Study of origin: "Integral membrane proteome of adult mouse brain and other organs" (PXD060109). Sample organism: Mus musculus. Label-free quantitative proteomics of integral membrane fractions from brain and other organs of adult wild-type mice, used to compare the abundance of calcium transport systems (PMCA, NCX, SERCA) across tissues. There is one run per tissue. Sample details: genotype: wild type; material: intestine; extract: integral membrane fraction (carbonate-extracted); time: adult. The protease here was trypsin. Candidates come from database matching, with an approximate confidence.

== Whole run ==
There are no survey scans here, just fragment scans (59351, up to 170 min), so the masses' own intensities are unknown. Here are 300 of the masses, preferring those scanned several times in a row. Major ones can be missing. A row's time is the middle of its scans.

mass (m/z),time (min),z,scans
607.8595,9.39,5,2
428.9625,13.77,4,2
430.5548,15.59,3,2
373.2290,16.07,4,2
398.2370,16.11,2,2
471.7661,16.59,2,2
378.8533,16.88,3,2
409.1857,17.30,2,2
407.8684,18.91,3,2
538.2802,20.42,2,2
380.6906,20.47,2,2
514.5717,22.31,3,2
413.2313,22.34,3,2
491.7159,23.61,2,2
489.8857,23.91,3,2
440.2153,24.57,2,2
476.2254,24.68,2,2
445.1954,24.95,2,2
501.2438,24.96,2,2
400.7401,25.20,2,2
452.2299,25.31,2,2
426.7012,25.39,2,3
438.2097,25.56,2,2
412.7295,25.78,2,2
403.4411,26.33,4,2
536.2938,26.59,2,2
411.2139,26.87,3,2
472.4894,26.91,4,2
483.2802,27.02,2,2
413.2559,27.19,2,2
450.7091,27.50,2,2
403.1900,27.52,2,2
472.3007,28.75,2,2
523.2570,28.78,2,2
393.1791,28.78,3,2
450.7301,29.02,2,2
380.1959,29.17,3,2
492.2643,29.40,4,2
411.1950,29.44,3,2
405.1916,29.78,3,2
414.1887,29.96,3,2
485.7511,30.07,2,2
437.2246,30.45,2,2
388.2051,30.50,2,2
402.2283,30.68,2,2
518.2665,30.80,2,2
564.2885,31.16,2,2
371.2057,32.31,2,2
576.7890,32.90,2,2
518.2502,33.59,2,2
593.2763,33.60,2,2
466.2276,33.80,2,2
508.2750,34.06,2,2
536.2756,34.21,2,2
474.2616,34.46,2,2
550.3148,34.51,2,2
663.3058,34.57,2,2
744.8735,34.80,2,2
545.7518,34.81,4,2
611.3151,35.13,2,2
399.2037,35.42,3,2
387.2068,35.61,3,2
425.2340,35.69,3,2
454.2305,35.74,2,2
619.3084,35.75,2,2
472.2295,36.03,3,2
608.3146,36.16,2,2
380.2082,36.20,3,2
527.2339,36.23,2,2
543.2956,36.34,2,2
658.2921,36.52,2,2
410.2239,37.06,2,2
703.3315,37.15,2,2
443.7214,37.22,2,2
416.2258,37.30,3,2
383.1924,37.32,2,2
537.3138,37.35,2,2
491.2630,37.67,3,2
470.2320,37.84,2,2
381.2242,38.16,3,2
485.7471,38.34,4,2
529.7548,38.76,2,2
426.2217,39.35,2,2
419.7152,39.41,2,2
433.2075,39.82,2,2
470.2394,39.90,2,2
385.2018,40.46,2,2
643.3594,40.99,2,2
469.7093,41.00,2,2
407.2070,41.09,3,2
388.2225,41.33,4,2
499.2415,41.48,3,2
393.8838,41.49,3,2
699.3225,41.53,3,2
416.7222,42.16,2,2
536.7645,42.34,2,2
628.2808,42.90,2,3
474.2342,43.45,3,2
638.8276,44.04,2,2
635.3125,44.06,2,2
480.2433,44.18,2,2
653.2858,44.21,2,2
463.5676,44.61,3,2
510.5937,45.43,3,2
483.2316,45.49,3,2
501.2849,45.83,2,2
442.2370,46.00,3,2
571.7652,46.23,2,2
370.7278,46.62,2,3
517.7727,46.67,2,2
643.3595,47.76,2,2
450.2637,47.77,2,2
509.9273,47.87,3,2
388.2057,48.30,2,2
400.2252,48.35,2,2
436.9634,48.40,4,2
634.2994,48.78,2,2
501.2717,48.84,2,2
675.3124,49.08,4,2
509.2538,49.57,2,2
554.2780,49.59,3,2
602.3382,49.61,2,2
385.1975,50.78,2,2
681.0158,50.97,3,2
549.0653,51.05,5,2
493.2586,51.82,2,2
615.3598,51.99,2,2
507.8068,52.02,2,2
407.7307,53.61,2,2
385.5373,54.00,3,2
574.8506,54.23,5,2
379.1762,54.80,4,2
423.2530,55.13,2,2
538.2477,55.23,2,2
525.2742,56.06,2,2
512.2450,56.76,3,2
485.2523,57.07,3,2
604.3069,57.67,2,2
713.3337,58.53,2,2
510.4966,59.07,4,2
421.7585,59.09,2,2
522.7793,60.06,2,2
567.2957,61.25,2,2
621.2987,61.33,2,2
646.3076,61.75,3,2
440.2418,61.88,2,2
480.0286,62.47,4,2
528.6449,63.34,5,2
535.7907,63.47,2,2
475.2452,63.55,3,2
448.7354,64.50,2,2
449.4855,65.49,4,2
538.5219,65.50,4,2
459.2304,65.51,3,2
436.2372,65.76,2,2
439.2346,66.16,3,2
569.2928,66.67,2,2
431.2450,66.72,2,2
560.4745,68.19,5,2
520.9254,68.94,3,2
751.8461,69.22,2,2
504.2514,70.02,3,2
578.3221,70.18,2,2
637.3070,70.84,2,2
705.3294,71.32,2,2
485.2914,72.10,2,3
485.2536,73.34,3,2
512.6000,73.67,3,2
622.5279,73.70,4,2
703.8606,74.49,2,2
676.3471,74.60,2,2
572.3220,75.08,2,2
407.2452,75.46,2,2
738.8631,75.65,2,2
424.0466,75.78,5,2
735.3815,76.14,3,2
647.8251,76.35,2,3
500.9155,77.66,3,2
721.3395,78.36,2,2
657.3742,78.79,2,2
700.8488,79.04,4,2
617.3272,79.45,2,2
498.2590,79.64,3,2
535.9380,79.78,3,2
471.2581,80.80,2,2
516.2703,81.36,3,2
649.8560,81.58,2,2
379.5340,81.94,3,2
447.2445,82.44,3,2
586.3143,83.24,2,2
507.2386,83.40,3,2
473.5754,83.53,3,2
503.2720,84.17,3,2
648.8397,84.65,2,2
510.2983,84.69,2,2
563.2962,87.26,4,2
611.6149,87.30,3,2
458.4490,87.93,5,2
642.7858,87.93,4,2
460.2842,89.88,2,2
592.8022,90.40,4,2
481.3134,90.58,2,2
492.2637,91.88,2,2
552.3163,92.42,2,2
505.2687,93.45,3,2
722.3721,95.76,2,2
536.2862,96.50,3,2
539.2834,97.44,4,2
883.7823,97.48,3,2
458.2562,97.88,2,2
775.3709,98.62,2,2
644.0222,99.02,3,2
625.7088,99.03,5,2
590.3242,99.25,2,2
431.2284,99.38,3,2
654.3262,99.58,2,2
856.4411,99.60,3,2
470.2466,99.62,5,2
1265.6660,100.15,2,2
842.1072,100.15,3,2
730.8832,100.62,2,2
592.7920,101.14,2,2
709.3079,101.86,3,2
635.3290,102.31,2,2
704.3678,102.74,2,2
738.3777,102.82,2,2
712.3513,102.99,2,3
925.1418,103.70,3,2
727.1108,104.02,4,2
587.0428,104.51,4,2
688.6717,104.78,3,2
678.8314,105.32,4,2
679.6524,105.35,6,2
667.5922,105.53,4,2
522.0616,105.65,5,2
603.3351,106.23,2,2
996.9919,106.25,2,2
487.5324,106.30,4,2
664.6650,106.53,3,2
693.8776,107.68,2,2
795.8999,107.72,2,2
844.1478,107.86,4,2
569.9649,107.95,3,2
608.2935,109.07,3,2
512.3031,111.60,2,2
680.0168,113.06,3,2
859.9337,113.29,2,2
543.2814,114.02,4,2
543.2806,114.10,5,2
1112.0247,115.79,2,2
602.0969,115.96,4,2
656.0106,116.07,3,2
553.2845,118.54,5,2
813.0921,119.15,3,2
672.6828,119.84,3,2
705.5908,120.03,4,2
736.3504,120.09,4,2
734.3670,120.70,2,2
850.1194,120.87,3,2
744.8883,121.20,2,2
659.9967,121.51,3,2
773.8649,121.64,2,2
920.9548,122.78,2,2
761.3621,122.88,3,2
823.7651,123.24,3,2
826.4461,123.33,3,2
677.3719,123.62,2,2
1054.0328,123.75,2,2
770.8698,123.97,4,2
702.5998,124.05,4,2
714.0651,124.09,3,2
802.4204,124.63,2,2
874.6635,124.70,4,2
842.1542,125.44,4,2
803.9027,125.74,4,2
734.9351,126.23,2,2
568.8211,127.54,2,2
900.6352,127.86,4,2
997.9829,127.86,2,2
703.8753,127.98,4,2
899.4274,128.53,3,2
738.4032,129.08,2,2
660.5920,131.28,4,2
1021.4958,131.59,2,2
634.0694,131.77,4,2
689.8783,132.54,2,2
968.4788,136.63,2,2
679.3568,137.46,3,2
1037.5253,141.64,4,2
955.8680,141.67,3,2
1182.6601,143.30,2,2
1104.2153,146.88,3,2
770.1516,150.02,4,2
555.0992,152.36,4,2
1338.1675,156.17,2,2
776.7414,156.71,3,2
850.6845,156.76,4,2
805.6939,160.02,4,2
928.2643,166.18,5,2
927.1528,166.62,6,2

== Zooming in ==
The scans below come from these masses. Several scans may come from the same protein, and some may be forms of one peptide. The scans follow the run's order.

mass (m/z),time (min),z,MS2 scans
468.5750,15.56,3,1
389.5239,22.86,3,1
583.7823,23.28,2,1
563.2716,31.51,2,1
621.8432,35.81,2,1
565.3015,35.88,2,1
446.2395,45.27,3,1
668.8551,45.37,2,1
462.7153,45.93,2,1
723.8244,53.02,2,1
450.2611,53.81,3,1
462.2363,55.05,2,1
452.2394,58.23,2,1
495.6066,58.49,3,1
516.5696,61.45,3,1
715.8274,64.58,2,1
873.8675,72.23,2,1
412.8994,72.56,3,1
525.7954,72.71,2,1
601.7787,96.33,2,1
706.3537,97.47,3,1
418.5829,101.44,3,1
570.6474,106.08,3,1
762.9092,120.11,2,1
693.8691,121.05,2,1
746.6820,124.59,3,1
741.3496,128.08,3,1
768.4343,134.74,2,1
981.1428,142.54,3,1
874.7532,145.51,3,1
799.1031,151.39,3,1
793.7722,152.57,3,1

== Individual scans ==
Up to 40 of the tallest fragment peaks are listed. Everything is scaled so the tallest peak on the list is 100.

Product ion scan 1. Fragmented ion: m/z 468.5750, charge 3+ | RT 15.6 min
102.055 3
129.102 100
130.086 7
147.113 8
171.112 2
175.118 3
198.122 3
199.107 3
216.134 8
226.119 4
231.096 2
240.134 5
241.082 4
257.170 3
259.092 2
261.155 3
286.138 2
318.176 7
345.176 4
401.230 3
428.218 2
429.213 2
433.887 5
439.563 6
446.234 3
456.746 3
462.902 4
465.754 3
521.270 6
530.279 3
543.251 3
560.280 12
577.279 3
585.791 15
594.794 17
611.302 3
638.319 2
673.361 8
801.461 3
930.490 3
Leading candidate: SKEEEKLNQGNK
Confidence: 0.99
Source protein: Myelin protein zero-like protein 2 (Mpzl2, O70255)
Assigned peaks:
immonium E: 102.055
y1-H2O: 129.102
y1-NH3: 130.086
y1: 147.113
b2-H2O: 198.122
b2-NH3: 199.107
b2: 216.134
internal-EE-CO: 231.096
internal-EE-H2O: 241.082
internal-EE: 259.092
y2: 261.155
y3: 318.176
b3: 345.176
y7++: 401.230
y4-NH3: 429.213
y11+++: 439.563
y4: 446.234
y8-H2O++: 456.746
precursor-NH3+++: 462.902
y8++: 465.754
y9-H2O++: 521.270
y9++: 530.279
y5-NH3: 543.251
y5: 560.280
y10-H2O++: 585.791
y10++: 594.794
y6: 673.361
y7: 801.461
y8: 930.490

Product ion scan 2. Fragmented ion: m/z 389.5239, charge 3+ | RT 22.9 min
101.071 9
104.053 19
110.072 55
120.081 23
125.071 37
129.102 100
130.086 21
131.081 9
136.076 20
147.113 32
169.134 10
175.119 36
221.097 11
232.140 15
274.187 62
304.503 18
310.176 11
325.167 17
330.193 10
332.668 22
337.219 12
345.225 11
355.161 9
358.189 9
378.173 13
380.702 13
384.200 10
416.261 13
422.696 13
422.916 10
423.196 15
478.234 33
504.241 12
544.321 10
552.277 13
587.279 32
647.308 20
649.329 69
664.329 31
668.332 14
Leading candidate: NPPGHPQEYK
Confidence: 0.90
Source protein: Anoctamin-6 (Ano6, Q6P9J9)
Assigned peaks:
immonium Q: 101.071
immonium H: 110.072
y1-H2O: 129.102
y1-NH3: 130.086
immonium Y: 136.076
y1: 147.113
y2: 310.176
y5++: 332.668
internal-PQE: 355.161
y8++: 478.234
y5-NH3: 647.308
y5: 664.329

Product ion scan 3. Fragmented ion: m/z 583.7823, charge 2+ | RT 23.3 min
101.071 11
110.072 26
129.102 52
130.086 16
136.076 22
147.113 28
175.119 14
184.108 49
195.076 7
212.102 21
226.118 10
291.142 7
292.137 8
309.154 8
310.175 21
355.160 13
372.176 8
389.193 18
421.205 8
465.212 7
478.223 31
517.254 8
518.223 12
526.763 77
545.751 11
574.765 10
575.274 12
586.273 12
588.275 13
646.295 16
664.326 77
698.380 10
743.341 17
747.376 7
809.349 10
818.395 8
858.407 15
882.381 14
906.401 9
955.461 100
Same neutral mass as scan 2, at another charge and at about the same time. Recurring here: that scan's y1, y2 and y5.
Leading candidate: NPPGHPQEYK
Confidence: 0.99
Source protein: Anoctamin-6 (Ano6, Q6P9J9)
Assigned peaks:
immonium Q: 101.071
immonium H: 110.072
y1-H2O: 129.102
y1-NH3: 130.086
immonium Y: 136.076
y1: 147.113
a2: 184.108
b2-NH3: 195.076
b2: 212.102
internal-PQ: 226.118
b3-H2O: 291.142
b6-NH3++: 292.137
b3: 309.154
y2: 310.175
internal-PQE: 355.160
internal-PPGH: 389.193
y3-H2O: 421.205
internal-PGHPQ: 517.254
internal-PQEY: 518.223
y9++: 526.763
precursor-NH3++: 575.274
internal-PGHPQE: 646.295
y5: 664.326
y7: 858.407
y8: 955.461

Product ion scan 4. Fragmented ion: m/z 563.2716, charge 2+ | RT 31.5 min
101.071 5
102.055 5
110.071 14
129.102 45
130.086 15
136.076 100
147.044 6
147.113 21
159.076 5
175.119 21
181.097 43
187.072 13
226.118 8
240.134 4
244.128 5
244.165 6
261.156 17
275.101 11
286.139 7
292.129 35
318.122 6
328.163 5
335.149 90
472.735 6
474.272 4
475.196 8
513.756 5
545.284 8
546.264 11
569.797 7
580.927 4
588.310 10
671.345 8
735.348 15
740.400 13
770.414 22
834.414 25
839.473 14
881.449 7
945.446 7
Leading candidate: YQVM[Oxidation]NNVNK
Confidence: 0.99
Source protein: Anoctamin-6 (Ano6, Q6P9J9)
Assigned peaks:
immonium Q: 101.071
y1-H2O: 129.102
y1-NH3: 130.086
immonium Y: 136.076
y1: 147.113
y2-NH3: 244.128
y2: 261.156
b2-NH3: 275.101
b2: 292.129
internal-NNV: 328.163
y4: 474.272
internal-VM[Oxidation]NN: 475.196
y5: 588.310
y6-CH4SO: 671.345
y6: 735.348
y7-CH4SO: 770.414
y7: 834.414
y8-NH3: 945.446

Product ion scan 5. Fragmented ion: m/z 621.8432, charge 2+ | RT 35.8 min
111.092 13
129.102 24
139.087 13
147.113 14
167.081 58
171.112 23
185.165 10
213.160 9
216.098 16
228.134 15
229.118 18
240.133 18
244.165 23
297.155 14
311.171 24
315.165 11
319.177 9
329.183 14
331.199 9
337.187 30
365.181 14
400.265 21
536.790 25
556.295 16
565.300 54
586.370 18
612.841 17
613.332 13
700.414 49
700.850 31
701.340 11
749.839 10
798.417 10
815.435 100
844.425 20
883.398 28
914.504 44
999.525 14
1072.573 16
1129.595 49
Leading candidate: IGGTVDNSVRPK
Confidence: 0.99
Source protein: Anoctamin-6 (Ano6, Q6P9J9)
Assigned peaks:
y1-H2O: 129.102
y1: 147.113
b2: 171.112
internal-GGT: 216.098
b3: 228.134
y2: 244.165
b4-H2O: 311.171
internal-GGTV: 315.165
b4: 329.183
y3: 400.265
y10++: 536.790
y11-H2O++: 556.295
y11++: 565.300
y5: 586.370
precursor-H2O++: 612.841
precursor-NH3++: 613.332
y6: 700.414
y7-NH3: 798.417
y7: 815.435
y8: 914.504
b10: 999.525
y10: 1072.573
y11: 1129.595

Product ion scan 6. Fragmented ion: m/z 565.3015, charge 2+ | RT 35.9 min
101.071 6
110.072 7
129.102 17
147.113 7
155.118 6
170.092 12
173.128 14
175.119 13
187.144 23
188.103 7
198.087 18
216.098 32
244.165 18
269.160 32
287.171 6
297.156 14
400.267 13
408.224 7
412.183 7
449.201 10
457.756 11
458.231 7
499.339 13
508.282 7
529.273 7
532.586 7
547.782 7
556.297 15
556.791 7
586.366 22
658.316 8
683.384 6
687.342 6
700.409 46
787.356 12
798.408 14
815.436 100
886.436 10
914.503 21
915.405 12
Relative to scan 5, this peptide measures about 113.08 Da lighter. Shared peaks include scan 5's y1, y2, y3, y5, y6, y7 and y8. Shifted by that mass: scan 5's b4 to 216.098 (b3 here), b10 to 886.436 (b9 here).
Leading candidate: GGTVDNSVRPK
Confidence: 0.99
Source protein: Anoctamin-6 (Ano6, Q6P9J9)
Assigned peaks:
y1-H2O: 129.102
y1: 147.113
a3: 188.103
b3-H2O: 198.087
b3: 216.098
y2: 244.165
b4-H2O: 297.156
y3: 400.267
y7++: 408.224
b5-H2O: 412.183
y8++: 457.756
y4: 499.339
y9++: 508.282
precursor-H2O++: 556.297
precursor-NH3++: 556.791
y5: 586.366
y6-NH3: 683.384
y6: 700.409
y7-NH3: 798.408
y7: 815.436
b9: 886.436
y8: 914.503

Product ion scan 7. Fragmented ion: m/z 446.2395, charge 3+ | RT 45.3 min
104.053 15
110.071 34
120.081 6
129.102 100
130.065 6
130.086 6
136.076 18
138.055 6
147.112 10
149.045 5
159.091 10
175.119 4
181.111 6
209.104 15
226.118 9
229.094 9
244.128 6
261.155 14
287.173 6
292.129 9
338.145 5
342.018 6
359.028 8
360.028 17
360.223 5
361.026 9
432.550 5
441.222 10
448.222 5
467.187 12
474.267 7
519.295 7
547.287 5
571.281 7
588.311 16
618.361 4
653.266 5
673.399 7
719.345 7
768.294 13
Relative to scan 4, the neutral mass is about 211.17 Da heavier. Shared peaks include that scan's y1, y2, y4 and y5.
Leading candidate: VKYQVMNNVNK
Confidence: 0.99
Source protein: Anoctamin-6 (Ano6, Q6P9J9)
Assigned peaks:
immonium M: 104.053
y1-H2O: 129.102
y1-NH3: 130.086
immonium Y: 136.076
y1: 147.112
y2-NH3: 244.128
y2: 261.155
y3: 360.223
y4: 474.267
b4: 519.295
y5-NH3: 571.281
y5: 588.311
b5: 618.361
y6: 719.345

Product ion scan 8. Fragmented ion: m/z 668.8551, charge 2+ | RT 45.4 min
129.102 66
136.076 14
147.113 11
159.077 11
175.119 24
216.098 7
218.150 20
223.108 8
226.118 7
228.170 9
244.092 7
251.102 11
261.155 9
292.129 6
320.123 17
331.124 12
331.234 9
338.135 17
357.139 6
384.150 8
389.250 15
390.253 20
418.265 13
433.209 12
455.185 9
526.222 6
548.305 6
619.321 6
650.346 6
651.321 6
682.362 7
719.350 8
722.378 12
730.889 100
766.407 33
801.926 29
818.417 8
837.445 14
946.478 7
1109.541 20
Same neutral mass as scan 7, at another charge and at about the same time. Shared peaks include that scan's y1, y2 and y6.
Leading candidate: VKYQVMNNVNK
Confidence: 0.90
Source protein: Anoctamin-6 (Ano6, Q6P9J9)
Assigned peaks:
y1-H2O: 129.102
immonium Y: 136.076
y1: 147.113
b2: 228.170
y2: 261.155
y10++: 619.321
y6: 719.350
y7: 818.417
y8: 946.478
y9: 1109.541

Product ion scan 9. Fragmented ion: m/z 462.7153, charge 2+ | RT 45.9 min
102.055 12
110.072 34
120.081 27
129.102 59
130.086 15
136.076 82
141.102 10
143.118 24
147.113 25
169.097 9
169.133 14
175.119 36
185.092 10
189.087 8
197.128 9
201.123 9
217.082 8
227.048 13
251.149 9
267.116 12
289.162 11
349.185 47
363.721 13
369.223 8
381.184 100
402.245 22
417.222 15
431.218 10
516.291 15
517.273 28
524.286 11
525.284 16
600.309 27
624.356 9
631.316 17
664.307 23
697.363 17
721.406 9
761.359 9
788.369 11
Leading candidate: YPM[Oxidation]DLGGR
Confidence: 0.99
Source protein: Derlin-1 (Derl1, Q99J56)
Assigned peaks:
immonium Y: 136.076
y1: 175.119
y3: 289.162
y7-CH4SO++: 349.185
y7++: 381.184
y4: 402.245
y5: 517.273
y6-CH4SO: 600.309
y6: 664.307
y7-CH4SO: 697.363
y7: 761.359

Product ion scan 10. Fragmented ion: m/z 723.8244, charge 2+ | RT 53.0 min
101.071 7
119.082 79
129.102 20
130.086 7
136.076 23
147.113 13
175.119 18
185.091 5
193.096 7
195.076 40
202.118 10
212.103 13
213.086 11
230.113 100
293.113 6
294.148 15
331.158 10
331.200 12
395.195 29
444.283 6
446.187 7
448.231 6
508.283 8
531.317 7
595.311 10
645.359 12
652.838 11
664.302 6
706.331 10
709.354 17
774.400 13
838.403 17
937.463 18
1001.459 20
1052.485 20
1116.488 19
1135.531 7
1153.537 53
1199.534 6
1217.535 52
Leading candidate: TQTDYENSLTM[Oxidation]K
Confidence: 0.99
Source protein: Anoctamin-6 (Ano6, Q6P9J9)
Assigned peaks:
immonium Q: 101.071
y1-H2O: 129.102
y1-NH3: 130.086
immonium Y: 136.076
y1: 147.113
a2: 202.118
b2-H2O: 212.103
b2-NH3: 213.086
b2: 230.113
internal-YE: 293.113
y2: 294.148
b3: 331.158
y3-CH4SO: 331.200
y3: 395.195
y4-CH4SO: 444.283
b4: 446.187
y4: 508.283
y5-CH4SO: 531.317
y5: 595.311
y6-CH4SO: 645.359
y6: 709.354
y7-CH4SO: 774.400
y7: 838.403
y8-CH4SO: 937.463
y8: 1001.459
y9-CH4SO: 1052.485
y9: 1116.488
y10-CH4SO: 1153.537
y10-H2O: 1199.534
y10: 1217.535

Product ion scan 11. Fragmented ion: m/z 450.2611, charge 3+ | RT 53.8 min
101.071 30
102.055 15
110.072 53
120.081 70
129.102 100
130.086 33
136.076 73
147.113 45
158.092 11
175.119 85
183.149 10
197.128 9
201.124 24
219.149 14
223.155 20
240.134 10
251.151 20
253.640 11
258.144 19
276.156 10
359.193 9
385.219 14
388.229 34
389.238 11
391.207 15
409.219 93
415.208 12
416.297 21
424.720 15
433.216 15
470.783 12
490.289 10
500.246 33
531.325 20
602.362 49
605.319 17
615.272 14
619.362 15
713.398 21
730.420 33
Leading candidate: HISAPLQADLKR
Confidence: 0.99
Source protein: Serine/threonine-protein kinase/endoribonuclease IRE2 (Ern2, Q9Z2E3)
Assigned peaks:
immonium Q: 101.071
immonium H: 110.072
y1-NH3: 158.092
y1: 175.119
internal-IS: 201.124
a2: 223.155
b2: 251.151
b5++: 253.640
b4-H2O: 391.207
b4: 409.219
y3: 416.297
y8++: 470.783
y4: 531.325
y5: 602.362
b6: 619.362
y6-NH3: 713.398
y6: 730.420

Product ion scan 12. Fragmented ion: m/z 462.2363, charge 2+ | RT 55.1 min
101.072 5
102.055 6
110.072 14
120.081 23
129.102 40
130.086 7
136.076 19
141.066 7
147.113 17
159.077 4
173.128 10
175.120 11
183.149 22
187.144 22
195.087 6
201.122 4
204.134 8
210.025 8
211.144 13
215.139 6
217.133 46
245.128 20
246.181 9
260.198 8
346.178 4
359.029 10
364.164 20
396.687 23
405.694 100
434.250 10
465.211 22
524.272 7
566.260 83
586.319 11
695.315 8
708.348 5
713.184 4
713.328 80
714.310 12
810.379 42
Leading candidate: IPFTTC[Carbamidomethyl]GK
Confidence: 0.99
Source protein: Anoctamin-6 (Ano6, Q6P9J9)
Assigned peaks:
immonium F: 120.081
y1-H2O: 129.102
y1-NH3: 130.086
y1: 147.113
a2: 183.149
y2: 204.134
b2: 211.144
internal-PF-CO: 217.133
internal-PF: 245.128
internal-PFT: 346.178
y3: 364.164
y7-H2O++: 396.687
y7++: 405.694
y4: 465.211
y5: 566.260
y6-H2O: 695.315
y6: 713.328
y7: 810.379

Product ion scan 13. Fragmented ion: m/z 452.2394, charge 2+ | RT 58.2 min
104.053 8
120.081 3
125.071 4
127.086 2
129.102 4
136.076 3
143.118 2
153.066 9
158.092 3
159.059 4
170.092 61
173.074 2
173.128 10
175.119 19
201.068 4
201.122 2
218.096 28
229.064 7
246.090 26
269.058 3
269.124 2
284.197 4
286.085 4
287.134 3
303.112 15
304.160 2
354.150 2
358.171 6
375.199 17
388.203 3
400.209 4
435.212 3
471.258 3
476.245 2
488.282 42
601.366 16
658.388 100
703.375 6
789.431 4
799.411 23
Leading candidate: NMGIIAER
Confidence: 0.99
Source protein: Anoctamin-6 (Ano6, Q6P9J9)
Assigned peaks:
immonium M: 104.053
y1-NH3: 158.092
y1: 175.119
a2: 218.096
b2-NH3: 229.064
b2: 246.090
internal-GII: 284.197
b3-NH3: 286.085
y2-NH3: 287.134
b3: 303.112
y2: 304.160
y3-NH3: 358.171
y3: 375.199
y4-NH3: 471.258
y4: 488.282
y5: 601.366
y6: 658.388
y7: 789.431

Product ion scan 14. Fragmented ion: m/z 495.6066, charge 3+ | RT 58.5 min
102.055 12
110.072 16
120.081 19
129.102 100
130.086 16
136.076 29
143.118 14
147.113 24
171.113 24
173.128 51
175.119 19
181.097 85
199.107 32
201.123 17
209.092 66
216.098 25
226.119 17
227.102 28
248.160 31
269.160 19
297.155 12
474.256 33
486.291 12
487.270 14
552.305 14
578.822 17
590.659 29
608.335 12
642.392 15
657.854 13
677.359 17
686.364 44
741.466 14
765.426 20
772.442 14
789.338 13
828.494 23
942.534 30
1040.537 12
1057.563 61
Relative to scan 5, this peptide measures about 242.13 Da heavier. Shared peaks include scan 5's b2. Moved by the same mass: scan 5's y2 to 486.291 (y4 here), y3 to 642.392 (y5 here), y5 to 828.494 (y7 here), y6 to 942.534 (y8 here), y7 to 1057.563 (y9 here).
Leading candidate: IGGTVDNSVRPKLE
Confidence: 0.99
Source protein: Anoctamin-6 (Ano6, Q6P9J9)
Assigned peaks:
immonium E: 102.055
a2: 143.118
b2: 171.113
internal-GGT: 216.098
y4: 486.291
y10++: 578.822
y5: 642.392
y12++: 657.854
y13-H2O++: 677.359
y13++: 686.364
y6: 741.466
y7: 828.494
y8: 942.534
y9-NH3: 1040.537
y9: 1057.563

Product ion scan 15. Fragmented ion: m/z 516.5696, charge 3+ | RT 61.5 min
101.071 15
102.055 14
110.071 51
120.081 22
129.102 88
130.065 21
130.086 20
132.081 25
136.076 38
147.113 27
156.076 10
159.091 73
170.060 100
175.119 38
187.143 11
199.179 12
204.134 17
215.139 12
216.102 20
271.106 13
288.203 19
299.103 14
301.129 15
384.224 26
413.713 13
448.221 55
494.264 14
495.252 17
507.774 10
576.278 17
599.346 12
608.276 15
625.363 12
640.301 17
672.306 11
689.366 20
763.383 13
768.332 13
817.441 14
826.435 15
Leading candidate: WEQDYHLQPM[Oxidation]GK
Confidence: 0.99
Source protein: Anoctamin-6 (Ano6, Q6P9J9)
Assigned peaks:
immonium Q: 101.071
immonium E: 102.055
immonium H: 110.071
y1-H2O: 129.102
y1-NH3: 130.086
immonium Y: 136.076
y1: 147.113
immonium W: 159.091
y2: 204.134
y4-NH3++: 216.102
internal-YH: 301.129
y4-CH4SO: 384.224
y7++: 413.713
y4: 448.221
y8++: 495.252
y5: 576.278
y10-NH3++: 608.276
y6-CH4SO: 625.363
y11-H2O++: 672.306
y6: 689.366
y7: 826.435

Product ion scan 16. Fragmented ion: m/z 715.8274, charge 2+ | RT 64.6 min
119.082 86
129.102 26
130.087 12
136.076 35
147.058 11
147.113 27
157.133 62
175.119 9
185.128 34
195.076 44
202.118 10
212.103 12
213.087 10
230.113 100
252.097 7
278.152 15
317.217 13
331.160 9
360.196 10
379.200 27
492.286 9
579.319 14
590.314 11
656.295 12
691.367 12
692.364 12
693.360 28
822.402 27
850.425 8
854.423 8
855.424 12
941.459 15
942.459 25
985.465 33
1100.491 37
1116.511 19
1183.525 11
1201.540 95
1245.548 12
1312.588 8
Compared with scan 10, this peptide measures about 15.99 Da lighter. Shared peaks include scan 10's b2, b3 and y1. Shifted by that mass: that scan's y2 to 278.152, y3 to 379.200, y4 to 492.286, y5 to 579.319, y6 to 693.360.
Leading candidate: TQTDYENSLTMK
Confidence: 0.99
Source protein: Anoctamin-6 (Ano6, Q6P9J9)
Assigned peaks:
y1-H2O: 129.102
y1-NH3: 130.087
immonium Y: 136.076
y1: 147.113
a2: 202.118
b2-H2O: 212.103
b2-NH3: 213.087
b2: 230.113
y2: 278.152
b3: 331.160
y3: 379.200
y4: 492.286
y5: 579.319
y11-H2O++: 656.295
y6: 693.360
y7: 822.402
y8: 985.465
y9: 1100.491
y10-H2O: 1183.525
y10: 1201.540

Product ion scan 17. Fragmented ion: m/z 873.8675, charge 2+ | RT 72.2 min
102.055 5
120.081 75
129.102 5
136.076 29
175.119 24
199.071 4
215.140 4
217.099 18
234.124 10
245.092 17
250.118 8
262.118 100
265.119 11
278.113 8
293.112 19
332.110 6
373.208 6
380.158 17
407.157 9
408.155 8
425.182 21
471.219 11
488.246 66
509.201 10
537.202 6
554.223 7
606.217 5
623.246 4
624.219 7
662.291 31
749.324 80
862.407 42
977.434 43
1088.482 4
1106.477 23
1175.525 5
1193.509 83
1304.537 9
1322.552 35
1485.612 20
Leading candidate: FNYESEDISC[Propionamide]PSER
Confidence: 0.90
Source protein: Anoctamin-6 (Ano6, Q6P9J9)
Assigned peaks:
immonium E: 102.055
immonium F: 120.081
immonium Y: 136.076
y1: 175.119
a2: 234.124
b2-NH3: 245.092
internal-NY-CO: 250.118
b2: 262.118
internal-YE-CO: 265.119
internal-NY: 278.113
internal-YE: 293.112
internal-SED: 332.110
internal-NYE: 407.157
b3-NH3: 408.155
b3: 425.182
y4-NH3: 471.219
y4: 488.246
b4-NH3: 537.202
b4: 554.223
b5-H2O: 623.246
y5: 662.291
y6: 749.324
y7: 862.407
y8: 977.434
y9: 1106.477
y10: 1193.509
y11-H2O: 1304.537
y11: 1322.552
y12: 1485.612

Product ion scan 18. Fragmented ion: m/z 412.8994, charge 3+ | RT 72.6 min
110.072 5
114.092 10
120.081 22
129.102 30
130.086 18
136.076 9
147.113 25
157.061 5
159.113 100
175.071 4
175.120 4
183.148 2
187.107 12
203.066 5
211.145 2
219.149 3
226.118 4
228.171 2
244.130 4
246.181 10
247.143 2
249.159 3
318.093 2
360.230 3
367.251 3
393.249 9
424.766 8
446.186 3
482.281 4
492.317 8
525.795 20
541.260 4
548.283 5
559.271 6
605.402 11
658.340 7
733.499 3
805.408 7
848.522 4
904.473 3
Leading candidate: SVSDDKLVFVK
Confidence: 0.99
Source protein: Anoctamin-6 (Ano6, Q6P9J9)
Assigned peaks:
immonium F: 120.081
y1-H2O: 129.102
y1-NH3: 130.086
y1: 147.113
a2: 159.113
internal-SD-CO: 175.071
b2: 187.107
internal-SD: 203.066
internal-VF-CO: 219.149
y2-H2O: 228.171
internal-DK: 244.130
y2: 246.181
internal-VF: 247.143
internal-SDD: 318.093
internal-LVF: 360.230
y6++: 367.251
y3: 393.249
y7++: 424.766
internal-SDDK: 446.186
y8++: 482.281
y4: 492.317
y9++: 525.795
y5: 605.402
y6: 733.499
y7: 848.522

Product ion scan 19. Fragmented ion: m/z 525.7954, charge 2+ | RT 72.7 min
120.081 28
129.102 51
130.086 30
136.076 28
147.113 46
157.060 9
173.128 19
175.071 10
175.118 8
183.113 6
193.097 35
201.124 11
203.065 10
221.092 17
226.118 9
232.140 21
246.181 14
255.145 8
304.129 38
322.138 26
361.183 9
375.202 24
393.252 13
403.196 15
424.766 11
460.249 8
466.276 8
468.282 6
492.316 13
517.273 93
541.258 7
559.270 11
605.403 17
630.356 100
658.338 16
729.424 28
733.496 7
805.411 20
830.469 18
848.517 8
Compared with scan 18, this peptide measures about 186.10 Da lighter. The peaks in common include that scan's y1, y2, y3, y4, y5, y6, y7 and y7++.
Leading candidate: SDDKLVFVK
Confidence: 0.99
Source protein: Anoctamin-6 (Ano6, Q6P9J9)
Assigned peaks:
immonium F: 120.081
y1-H2O: 129.102
y1-NH3: 130.086
y1: 147.113
a2: 175.071
b2: 203.065
y2: 246.181
y3: 393.252
y7++: 424.766
y4: 492.316
precursor-NH3++: 517.273
b5-H2O: 541.258
b5: 559.270
y5: 605.403
b6: 658.338
y6: 733.496
b7: 805.411
y7: 848.517

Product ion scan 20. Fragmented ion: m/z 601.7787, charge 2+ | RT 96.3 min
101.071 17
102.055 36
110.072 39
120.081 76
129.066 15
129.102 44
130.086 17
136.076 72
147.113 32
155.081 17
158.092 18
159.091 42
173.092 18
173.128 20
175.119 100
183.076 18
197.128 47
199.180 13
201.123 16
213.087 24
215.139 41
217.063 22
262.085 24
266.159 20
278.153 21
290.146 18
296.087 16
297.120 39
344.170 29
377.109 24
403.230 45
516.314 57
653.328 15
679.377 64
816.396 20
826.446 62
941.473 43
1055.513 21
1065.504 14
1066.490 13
Leading candidate: M[Oxidation]NDFYILDR
Confidence: 0.99
Source protein: Anoctamin-6 (Ano6, Q6P9J9)
Assigned peaks:
immonium F: 120.081
immonium Y: 136.076
y1-NH3: 158.092
y1: 175.119
b2: 262.085
y2: 290.146
b3: 377.109
y3: 403.230
y4: 516.314
y5: 679.377
y6: 826.446
y7: 941.473
y8: 1055.513

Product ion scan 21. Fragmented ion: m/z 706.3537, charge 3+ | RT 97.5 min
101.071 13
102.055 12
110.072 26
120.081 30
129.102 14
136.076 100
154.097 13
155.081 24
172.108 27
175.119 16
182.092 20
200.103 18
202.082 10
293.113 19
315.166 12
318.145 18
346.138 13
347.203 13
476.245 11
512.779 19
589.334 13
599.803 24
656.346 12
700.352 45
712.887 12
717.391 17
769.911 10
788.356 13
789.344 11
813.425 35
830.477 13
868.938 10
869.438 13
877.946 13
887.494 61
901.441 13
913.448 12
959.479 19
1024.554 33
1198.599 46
Leading candidate: QAYESNLIC[Propionamide]HGLQLEATR
Confidence: 0.90
Source protein: Anoctamin-6 (Ano6, Q6P9J9)
Assigned peaks:
a1: 101.071
immonium E: 102.055
immonium H: 110.072
immonium Y: 136.076
a2: 172.108
y1: 175.119
b2-H2O: 182.092
b2: 200.103
internal-SN: 202.082
internal-YE: 293.113
internal-SNL: 315.166
b3-NH3: 346.138
y3: 347.203
y4: 476.245
y9++: 512.779
y5: 589.334
y10++: 599.803
y11++: 656.346
precursor-H2O+++: 700.352
y12++: 712.887
y6: 717.391
y13++: 769.911
b7-H2O: 788.356
b7-NH3: 789.344
y14++: 813.425
y7: 830.477
y15-H2O++: 868.938
y15-NH3++: 869.438
y15++: 877.946
y8: 887.494
b8-H2O: 901.441
y16++: 959.479
y9: 1024.554
y10: 1198.599

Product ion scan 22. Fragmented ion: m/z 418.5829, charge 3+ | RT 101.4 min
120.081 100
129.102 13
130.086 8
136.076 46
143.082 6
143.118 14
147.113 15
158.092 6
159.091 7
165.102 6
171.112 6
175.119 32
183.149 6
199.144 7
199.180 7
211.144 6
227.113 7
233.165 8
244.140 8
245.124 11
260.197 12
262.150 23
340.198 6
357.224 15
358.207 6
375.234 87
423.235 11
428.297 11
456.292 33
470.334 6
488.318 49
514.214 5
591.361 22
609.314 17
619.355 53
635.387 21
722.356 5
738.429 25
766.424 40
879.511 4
Leading candidate: SRIVYFILSR
Confidence: 0.99
Source protein: Anoctamin-6 (Ano6, Q6P9J9)
Assigned peaks:
immonium F: 120.081
immonium Y: 136.076
y1-NH3: 158.092
y1: 175.119
b2-NH3: 227.113
b2: 244.140
y2-NH3: 245.124
y2: 262.150
b3-NH3: 340.198
b3: 357.224
y3-NH3: 358.207
y3: 375.234
a4: 428.297
b4: 456.292
y4: 488.318
a5: 591.361
b5: 619.355
y5: 635.387
a6: 738.429
b6: 766.424
b7: 879.511

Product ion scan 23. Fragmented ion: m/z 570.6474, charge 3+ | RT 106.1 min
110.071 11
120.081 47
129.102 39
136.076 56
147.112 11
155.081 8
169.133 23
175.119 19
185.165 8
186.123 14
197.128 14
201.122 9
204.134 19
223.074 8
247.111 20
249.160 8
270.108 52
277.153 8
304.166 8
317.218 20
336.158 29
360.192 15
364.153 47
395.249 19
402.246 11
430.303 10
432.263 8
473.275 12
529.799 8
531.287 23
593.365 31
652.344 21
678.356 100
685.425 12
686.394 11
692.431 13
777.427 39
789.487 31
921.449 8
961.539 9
Leading candidate: GKFVGYPGDPVYLLGK
Confidence: 0.99
Source protein: Anoctamin-6 (Ano6, Q6P9J9)
Assigned peaks:
immonium F: 120.081
y1-H2O: 129.102
immonium Y: 136.076
y1: 147.112
b2: 186.123
y2: 204.134
internal-PGD: 270.108
internal-FVG: 304.166
y3: 317.218
internal-PVY: 360.192
y7++: 395.249
y4: 430.303
b4: 432.263
internal-PVYL: 473.275
y10++: 529.799
y5: 593.365
b6: 652.344
y6: 692.431
y7: 789.487
b9: 921.449
y9: 961.539

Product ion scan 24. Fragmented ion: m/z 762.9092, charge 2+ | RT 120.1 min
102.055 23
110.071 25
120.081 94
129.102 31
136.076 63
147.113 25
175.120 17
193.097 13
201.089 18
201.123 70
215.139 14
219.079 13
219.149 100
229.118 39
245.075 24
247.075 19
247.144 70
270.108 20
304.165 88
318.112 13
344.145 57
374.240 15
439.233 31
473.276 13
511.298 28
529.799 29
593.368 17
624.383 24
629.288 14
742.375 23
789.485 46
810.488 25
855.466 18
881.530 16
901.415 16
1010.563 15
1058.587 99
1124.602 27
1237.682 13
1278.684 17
Against scan 23, this peptide measures about 185.12 Da lighter. The peaks in common include scan 23's y1, y5, y7 and y10++. Moved by the same mass: scan 23's b4 to 247.144 (b2 here).
Leading candidate: FVGYPGDPVYLLGK
Confidence: 0.90
Source protein: Anoctamin-6 (Ano6, Q6P9J9)
Assigned peaks:
immonium F: 120.081
y1-H2O: 129.102
immonium Y: 136.076
y1: 147.113
a2: 219.149
b2: 247.144
internal-PGD: 270.108
b3: 304.165
internal-PVYL: 473.276
y10++: 529.799
y5: 593.368
internal-PGDPVY: 629.288
y7: 789.485
y10: 1058.587
Likely co-fragmented peptide: VEDMAELTC[Carbamidomethyl]LNEASVLHNLK, charge 3, m/z 762.71; its peaks: b2 229.118, b3 344.145, y3 374.240, y4 511.298, y5 624.383, y7 810.488, y9 1010.563, y10 1124.602, y11 1237.682

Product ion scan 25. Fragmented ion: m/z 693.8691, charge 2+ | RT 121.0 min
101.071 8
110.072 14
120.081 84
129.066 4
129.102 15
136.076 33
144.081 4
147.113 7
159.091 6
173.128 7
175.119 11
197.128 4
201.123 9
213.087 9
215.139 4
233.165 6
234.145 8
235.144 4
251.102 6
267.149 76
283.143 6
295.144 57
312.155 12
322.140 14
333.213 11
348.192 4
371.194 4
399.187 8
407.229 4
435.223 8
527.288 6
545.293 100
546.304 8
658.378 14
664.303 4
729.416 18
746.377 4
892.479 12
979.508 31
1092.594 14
Leading candidate: FFISYAIPDVSK
Confidence: 0.99
Source protein: Anoctamin-6 (Ano6, Q6P9J9)
Assigned peaks:
immonium F: 120.081
y1-H2O: 129.102
immonium Y: 136.076
y1: 147.113
internal-IS-CO: 173.128
internal-IS: 201.123
internal-PD: 213.087
y2: 234.145
internal-SY: 251.102
a2: 267.149
b2: 295.144
internal-PDV: 312.155
internal-SYA: 322.140
y3: 333.213
internal-FIS: 348.192
internal-PDVS: 399.187
internal-ISYA: 435.223
y5-H2O: 527.288
y5: 545.293
y6: 658.378
y7: 729.416
y8: 892.479
y9: 979.508
y10: 1092.594

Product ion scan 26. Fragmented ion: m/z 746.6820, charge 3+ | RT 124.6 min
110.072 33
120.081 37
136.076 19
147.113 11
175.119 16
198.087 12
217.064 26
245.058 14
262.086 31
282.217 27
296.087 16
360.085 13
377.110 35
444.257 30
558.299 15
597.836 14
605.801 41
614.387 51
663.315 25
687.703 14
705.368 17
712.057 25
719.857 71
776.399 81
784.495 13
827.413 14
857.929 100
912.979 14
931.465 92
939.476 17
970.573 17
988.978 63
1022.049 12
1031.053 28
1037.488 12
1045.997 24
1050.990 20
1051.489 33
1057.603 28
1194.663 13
Against scan 20, the neutral mass is about 1035.48 Da heavier. Recurring here: scan 20's b2, b3 and y1.
Leading candidate: M[Oxidation]NDFYILDRDSFFNPATR
Confidence: 0.99
Source protein: Anoctamin-6 (Ano6, Q6P9J9)
Assigned peaks:
immonium F: 120.081
immonium Y: 136.076
y1: 175.119
b2-CH4SO: 198.087
b2-NH3: 245.058
b2: 262.086
b3-NH3: 360.085
b3: 377.110
y4: 444.257
y5: 558.299
y10++: 605.801
y11++: 663.315
y6: 705.368
y12++: 719.857
y13++: 776.399
y14++: 857.929
y15++: 931.465
y8: 939.476
y16++: 988.978
y17++: 1045.997

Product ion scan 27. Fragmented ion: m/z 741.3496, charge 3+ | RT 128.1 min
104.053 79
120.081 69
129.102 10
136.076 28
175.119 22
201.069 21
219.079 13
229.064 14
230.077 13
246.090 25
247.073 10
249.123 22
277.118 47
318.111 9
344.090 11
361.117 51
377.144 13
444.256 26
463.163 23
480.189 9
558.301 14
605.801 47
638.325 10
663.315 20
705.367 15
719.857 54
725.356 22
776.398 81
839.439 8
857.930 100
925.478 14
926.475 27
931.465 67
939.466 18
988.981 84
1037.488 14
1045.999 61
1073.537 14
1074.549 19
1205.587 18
Against scan 26, this peptide measures about 16.00 Da lighter. Recurring here: scan 26's y10++, y11++, y12++, y13++, y14++, y15++, y16++ and y17++. Shifted by that mass: scan 26's b2 to 246.090, b3 to 361.117.
Leading candidate: MNDFYILDRDSFFNPATR
Confidence: 0.99
Source protein: Anoctamin-6 (Ano6, Q6P9J9)
Assigned peaks:
immonium M: 104.053
immonium F: 120.081
immonium Y: 136.076
y1: 175.119
b2-NH3: 229.064
internal-ND: 230.077
b2: 246.090
b3-NH3: 344.090
b3: 361.117
internal-NDF: 377.144
y4: 444.256
y5: 558.301
y10++: 605.801
y11++: 663.315
y6: 705.367
y12++: 719.857
y13++: 776.398
y14++: 857.930
y15++: 931.465
y8: 939.466
y16++: 988.981
y17++: 1045.999

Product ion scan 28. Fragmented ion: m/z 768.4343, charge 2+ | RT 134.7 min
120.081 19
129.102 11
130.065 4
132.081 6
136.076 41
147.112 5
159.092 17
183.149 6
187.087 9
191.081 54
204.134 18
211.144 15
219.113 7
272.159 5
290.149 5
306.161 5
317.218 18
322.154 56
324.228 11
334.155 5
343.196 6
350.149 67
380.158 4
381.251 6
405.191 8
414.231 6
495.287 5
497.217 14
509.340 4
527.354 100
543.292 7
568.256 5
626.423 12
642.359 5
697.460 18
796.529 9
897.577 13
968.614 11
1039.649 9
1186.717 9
Leading candidate: YWFAATVAVPLIGK
Confidence: 0.99
Source protein: Derlin-1 (Derl1, Q99J56)
Assigned peaks:
immonium F: 120.081
y1-H2O: 129.102
immonium Y: 136.076
y1: 147.112
immonium W: 159.092
internal-PL-CO: 183.149
y2: 204.134
internal-PL: 211.144
internal-FA: 219.113
internal-ATV: 272.159
internal-FAA: 290.149
internal-WF-CO: 306.161
y3: 317.218
a2: 322.154
internal-PLI: 324.228
internal-WF: 334.155
internal-AATV: 343.196
b2: 350.149
internal-AVPL: 381.251
internal-WFA: 405.191
b3: 497.217
y5: 527.354
b4: 568.256
y6: 626.423
y7: 697.460
y8: 796.529
y9: 897.577
y10: 968.614
y11: 1039.649
y12: 1186.717

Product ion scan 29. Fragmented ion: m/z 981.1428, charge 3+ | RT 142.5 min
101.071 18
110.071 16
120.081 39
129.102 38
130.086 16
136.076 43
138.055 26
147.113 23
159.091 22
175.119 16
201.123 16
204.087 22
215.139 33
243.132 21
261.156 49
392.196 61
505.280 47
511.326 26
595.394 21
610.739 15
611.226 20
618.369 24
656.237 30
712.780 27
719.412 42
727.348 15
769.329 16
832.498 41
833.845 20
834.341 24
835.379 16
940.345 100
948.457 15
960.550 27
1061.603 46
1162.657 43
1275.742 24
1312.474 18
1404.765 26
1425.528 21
Leading candidate: YRSEEC[Carbamidomethyl]DPGGC[Carbamidomethyl]LLELTTQLTIIMGGK
Confidence: 0.99
Source protein: Anoctamin-6 (Ano6, Q6P9J9)
Assigned peaks:
immonium Q: 101.071
y1-H2O: 129.102
y1-NH3: 130.086
immonium Y: 136.076
y1: 147.113
internal-LT: 215.139
internal-LE: 243.132
y3: 261.156
y4: 392.196
y5: 505.280
y6: 618.369
b11++: 656.237
b12++: 712.780
y7: 719.412
b13++: 769.329
y8: 832.498
b14++: 833.845
b14++ M+1: 834.341
b7: 940.345
y9: 960.550
y10: 1061.603
y11: 1162.657
y12: 1275.742
y13: 1404.765

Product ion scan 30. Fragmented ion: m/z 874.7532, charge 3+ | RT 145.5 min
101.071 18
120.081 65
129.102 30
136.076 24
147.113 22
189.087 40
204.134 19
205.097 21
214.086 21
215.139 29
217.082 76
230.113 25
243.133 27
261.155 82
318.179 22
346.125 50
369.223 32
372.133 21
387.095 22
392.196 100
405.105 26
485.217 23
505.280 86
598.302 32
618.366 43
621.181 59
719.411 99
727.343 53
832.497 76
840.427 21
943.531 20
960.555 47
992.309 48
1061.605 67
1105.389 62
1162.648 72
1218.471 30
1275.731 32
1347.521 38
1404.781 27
Against scan 29, this peptide measures about 319.17 Da lighter. The peaks in common include scan 29's y6, y7, y8, y9, y10, y11, y12 and y13. Shifted by that mass: scan 29's b7 to 621.181 (b5 here).
Leading candidate: SEEC[Carbamidomethyl]DPGGC[Carbamidomethyl]LLELTTQLTIIMGGK
Confidence: 0.99
Source protein: Anoctamin-6 (Ano6, Q6P9J9)
Assigned peaks:
immonium Q: 101.071
y1-H2O: 129.102
y1: 147.113
a2: 189.087
y2: 204.134
internal-LT: 215.139
b2: 217.082
internal-TQ: 230.113
internal-LE: 243.133
y3: 261.155
b3: 346.125
internal-PGGC[Carbamidomethyl]: 372.133
internal-EC[Carbamidomethyl]D-H2O: 387.095
y4: 392.196
internal-EC[Carbamidomethyl]D: 405.105
internal-PGGC[Carbamidomethyl]L: 485.217
y5: 505.280
internal-PGGC[Carbamidomethyl]LL: 598.302
y6: 618.366
b5: 621.181
y7: 719.411
y8: 832.497
y9-NH3: 943.531
y9: 960.555
b9: 992.309
y10: 1061.605
b10: 1105.389
y11: 1162.648
b11: 1218.471
y12: 1275.731
b12: 1347.521
y13: 1404.781

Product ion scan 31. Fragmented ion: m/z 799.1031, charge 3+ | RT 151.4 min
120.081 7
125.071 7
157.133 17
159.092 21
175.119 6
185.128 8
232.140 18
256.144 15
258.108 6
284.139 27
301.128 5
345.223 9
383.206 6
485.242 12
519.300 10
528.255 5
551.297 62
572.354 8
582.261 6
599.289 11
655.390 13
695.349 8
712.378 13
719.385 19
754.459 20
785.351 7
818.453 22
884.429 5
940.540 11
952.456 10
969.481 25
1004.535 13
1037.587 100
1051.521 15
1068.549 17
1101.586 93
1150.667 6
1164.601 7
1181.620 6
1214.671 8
Leading candidate: AIWNNIQEVLLPWVM[Oxidation]NLIGR
Confidence: 0.99
Source protein: Anoctamin-6 (Ano6, Q6P9J9)
Assigned peaks:
a2: 157.133
immonium W: 159.092
y1: 175.119
b2: 185.128
y2: 232.140
internal-PW-CO: 256.144
internal-QE: 258.108
internal-PW: 284.139
internal-WN: 301.128
y3: 345.223
internal-PWV: 383.206
y9-CH4SO++: 519.300
internal-IWNN: 528.255
y9++: 551.297
y5: 572.354
b5-NH3: 582.261
b5: 599.289
y6-CH4SO: 655.390
b6-NH3: 695.349
b6: 712.378
y6: 719.385
y7-CH4SO: 754.459
y7: 818.453
y8-CH4SO: 940.540
b8-NH3: 952.456
b8: 969.481
y8: 1004.535
y9-CH4SO: 1037.587
b9-NH3: 1051.521
b9: 1068.549
y9: 1101.586
y10-CH4SO: 1150.667
b10-NH3: 1164.601
b10: 1181.620
y10: 1214.671

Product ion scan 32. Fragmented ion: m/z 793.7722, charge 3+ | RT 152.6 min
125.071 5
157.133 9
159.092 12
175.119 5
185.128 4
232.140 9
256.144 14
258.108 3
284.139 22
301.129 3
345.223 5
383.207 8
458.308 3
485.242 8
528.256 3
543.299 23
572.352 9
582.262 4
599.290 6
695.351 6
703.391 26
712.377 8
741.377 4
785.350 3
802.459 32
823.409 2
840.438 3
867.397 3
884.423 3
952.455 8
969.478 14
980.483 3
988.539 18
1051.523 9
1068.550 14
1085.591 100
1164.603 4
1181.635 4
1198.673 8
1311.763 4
Compared with scan 31, the neutral mass is about 15.99 Da lighter. Shared peaks include that scan's b6, b8, b9, b10, y1, y2, y3 and y5. Moved by the same mass, divided by the ion's charge: scan 31's y6 to 703.391, y7 to 802.459, y8 to 988.539, y9 to 1085.591, y9++ to 543.299.
Leading candidate: AIWNNIQEVLLPWVMNLIGR
Confidence: 0.99
Source protein: Anoctamin-6 (Ano6, Q6P9J9)
Assigned peaks:
a2: 157.133
immonium W: 159.092
y1: 175.119
b2: 185.128
y2: 232.140
internal-PW-CO: 256.144
internal-QE: 258.108
internal-PW: 284.139
internal-WN: 301.129
y3: 345.223
internal-PWV: 383.207
y4: 458.308
internal-IWNN: 528.256
y9++: 543.299
y5: 572.352
b5-NH3: 582.262
b5: 599.290
b6-NH3: 695.351
y6: 703.391
b6: 712.377
internal-PWVMNL: 741.377
y7: 802.459
b7-NH3: 823.409
b7: 840.438
b8-NH3: 952.455
b8: 969.478
y8: 988.539
b9-NH3: 1051.523
b9: 1068.550
y9: 1085.591
b10-NH3: 1164.603
b10: 1181.635
y10: 1198.673
y11: 1311.763

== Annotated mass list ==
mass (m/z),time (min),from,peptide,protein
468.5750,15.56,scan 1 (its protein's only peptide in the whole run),SKEEEKLNQGNK,Mpzl2 (rests on one peptide)
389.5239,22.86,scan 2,NPPGHPQEYK,Ano6
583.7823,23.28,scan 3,NPPGHPQEYK,Ano6
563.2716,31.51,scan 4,YQVM[Oxidation]NNVNK,Ano6
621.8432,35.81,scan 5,IGGTVDNSVRPK,Ano6
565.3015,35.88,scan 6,GGTVDNSVRPK,Ano6
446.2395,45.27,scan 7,VKYQVMNNVNK,Ano6
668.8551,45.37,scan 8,VKYQVMNNVNK,Ano6
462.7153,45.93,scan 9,YPM[Oxidation]DLGGR,Derl1
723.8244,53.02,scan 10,TQTDYENSLTM[Oxidation]K,Ano6
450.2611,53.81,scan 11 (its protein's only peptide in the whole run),HISAPLQADLKR,Ern2 (rests on one peptide)
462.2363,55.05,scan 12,IPFTTC[Carbamidomethyl]GK,Ano6
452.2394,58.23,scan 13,NMGIIAER,Ano6
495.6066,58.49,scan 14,IGGTVDNSVRPKLE,Ano6
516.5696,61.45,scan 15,WEQDYHLQPM[Oxidation]GK,Ano6
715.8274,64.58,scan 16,TQTDYENSLTMK,Ano6
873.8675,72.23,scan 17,FNYESEDISC[Propionamide]PSER,Ano6
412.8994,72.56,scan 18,SVSDDKLVFVK,Ano6
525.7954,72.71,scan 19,SDDKLVFVK,Ano6
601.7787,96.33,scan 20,M[Oxidation]NDFYILDR,Ano6
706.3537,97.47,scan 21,QAYESNLIC[Propionamide]HGLQLEATR,Ano6
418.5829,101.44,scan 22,SRIVYFILSR,Ano6
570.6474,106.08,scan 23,GKFVGYPGDPVYLLGK,Ano6
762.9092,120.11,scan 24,FVGYPGDPVYLLGK,Ano6
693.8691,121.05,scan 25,FFISYAIPDVSK,Ano6
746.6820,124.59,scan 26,M[Oxidation]NDFYILDRDSFFNPATR,Ano6
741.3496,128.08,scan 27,MNDFYILDRDSFFNPATR,Ano6
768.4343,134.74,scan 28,YWFAATVAVPLIGK,Derl1
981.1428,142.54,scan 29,YRSEEC[Carbamidomethyl]DPGGC[Carbamidomethyl]LLELTTQLTIIMGGK,Ano6
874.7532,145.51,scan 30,SEEC[Carbamidomethyl]DPGGC[Carbamidomethyl]LLELTTQLTIIMGGK,Ano6
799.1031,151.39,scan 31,AIWNNIQEVLLPWVM[Oxidation]NLIGR,Ano6
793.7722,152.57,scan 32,AIWNNIQEVLLPWVMNLIGR,Ano6

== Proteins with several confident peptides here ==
- Scans 2, 3, 4, 5, 6, 7, 8, 10, 12, 13, 14, 15, 16, 17, 18, 19, 20, 21, 22, 23, 24, 25, 26, 27, 29, 30, 31 and 32: 23 peptides of Anoctamin-6 (Ano6, Q6P9J9). These scans cover residues 99-127, 192-230, 253-266, 442-449, 543-554, 575-636, 650-661, 814-823, 851-862 and 890-911 of its 911 residues.
- Scans 9 and 28: 2 peptides of Derlin-1 (Derl1, Q99J56). These scans cover residues 17-30 and 190-197 of its 251 residues.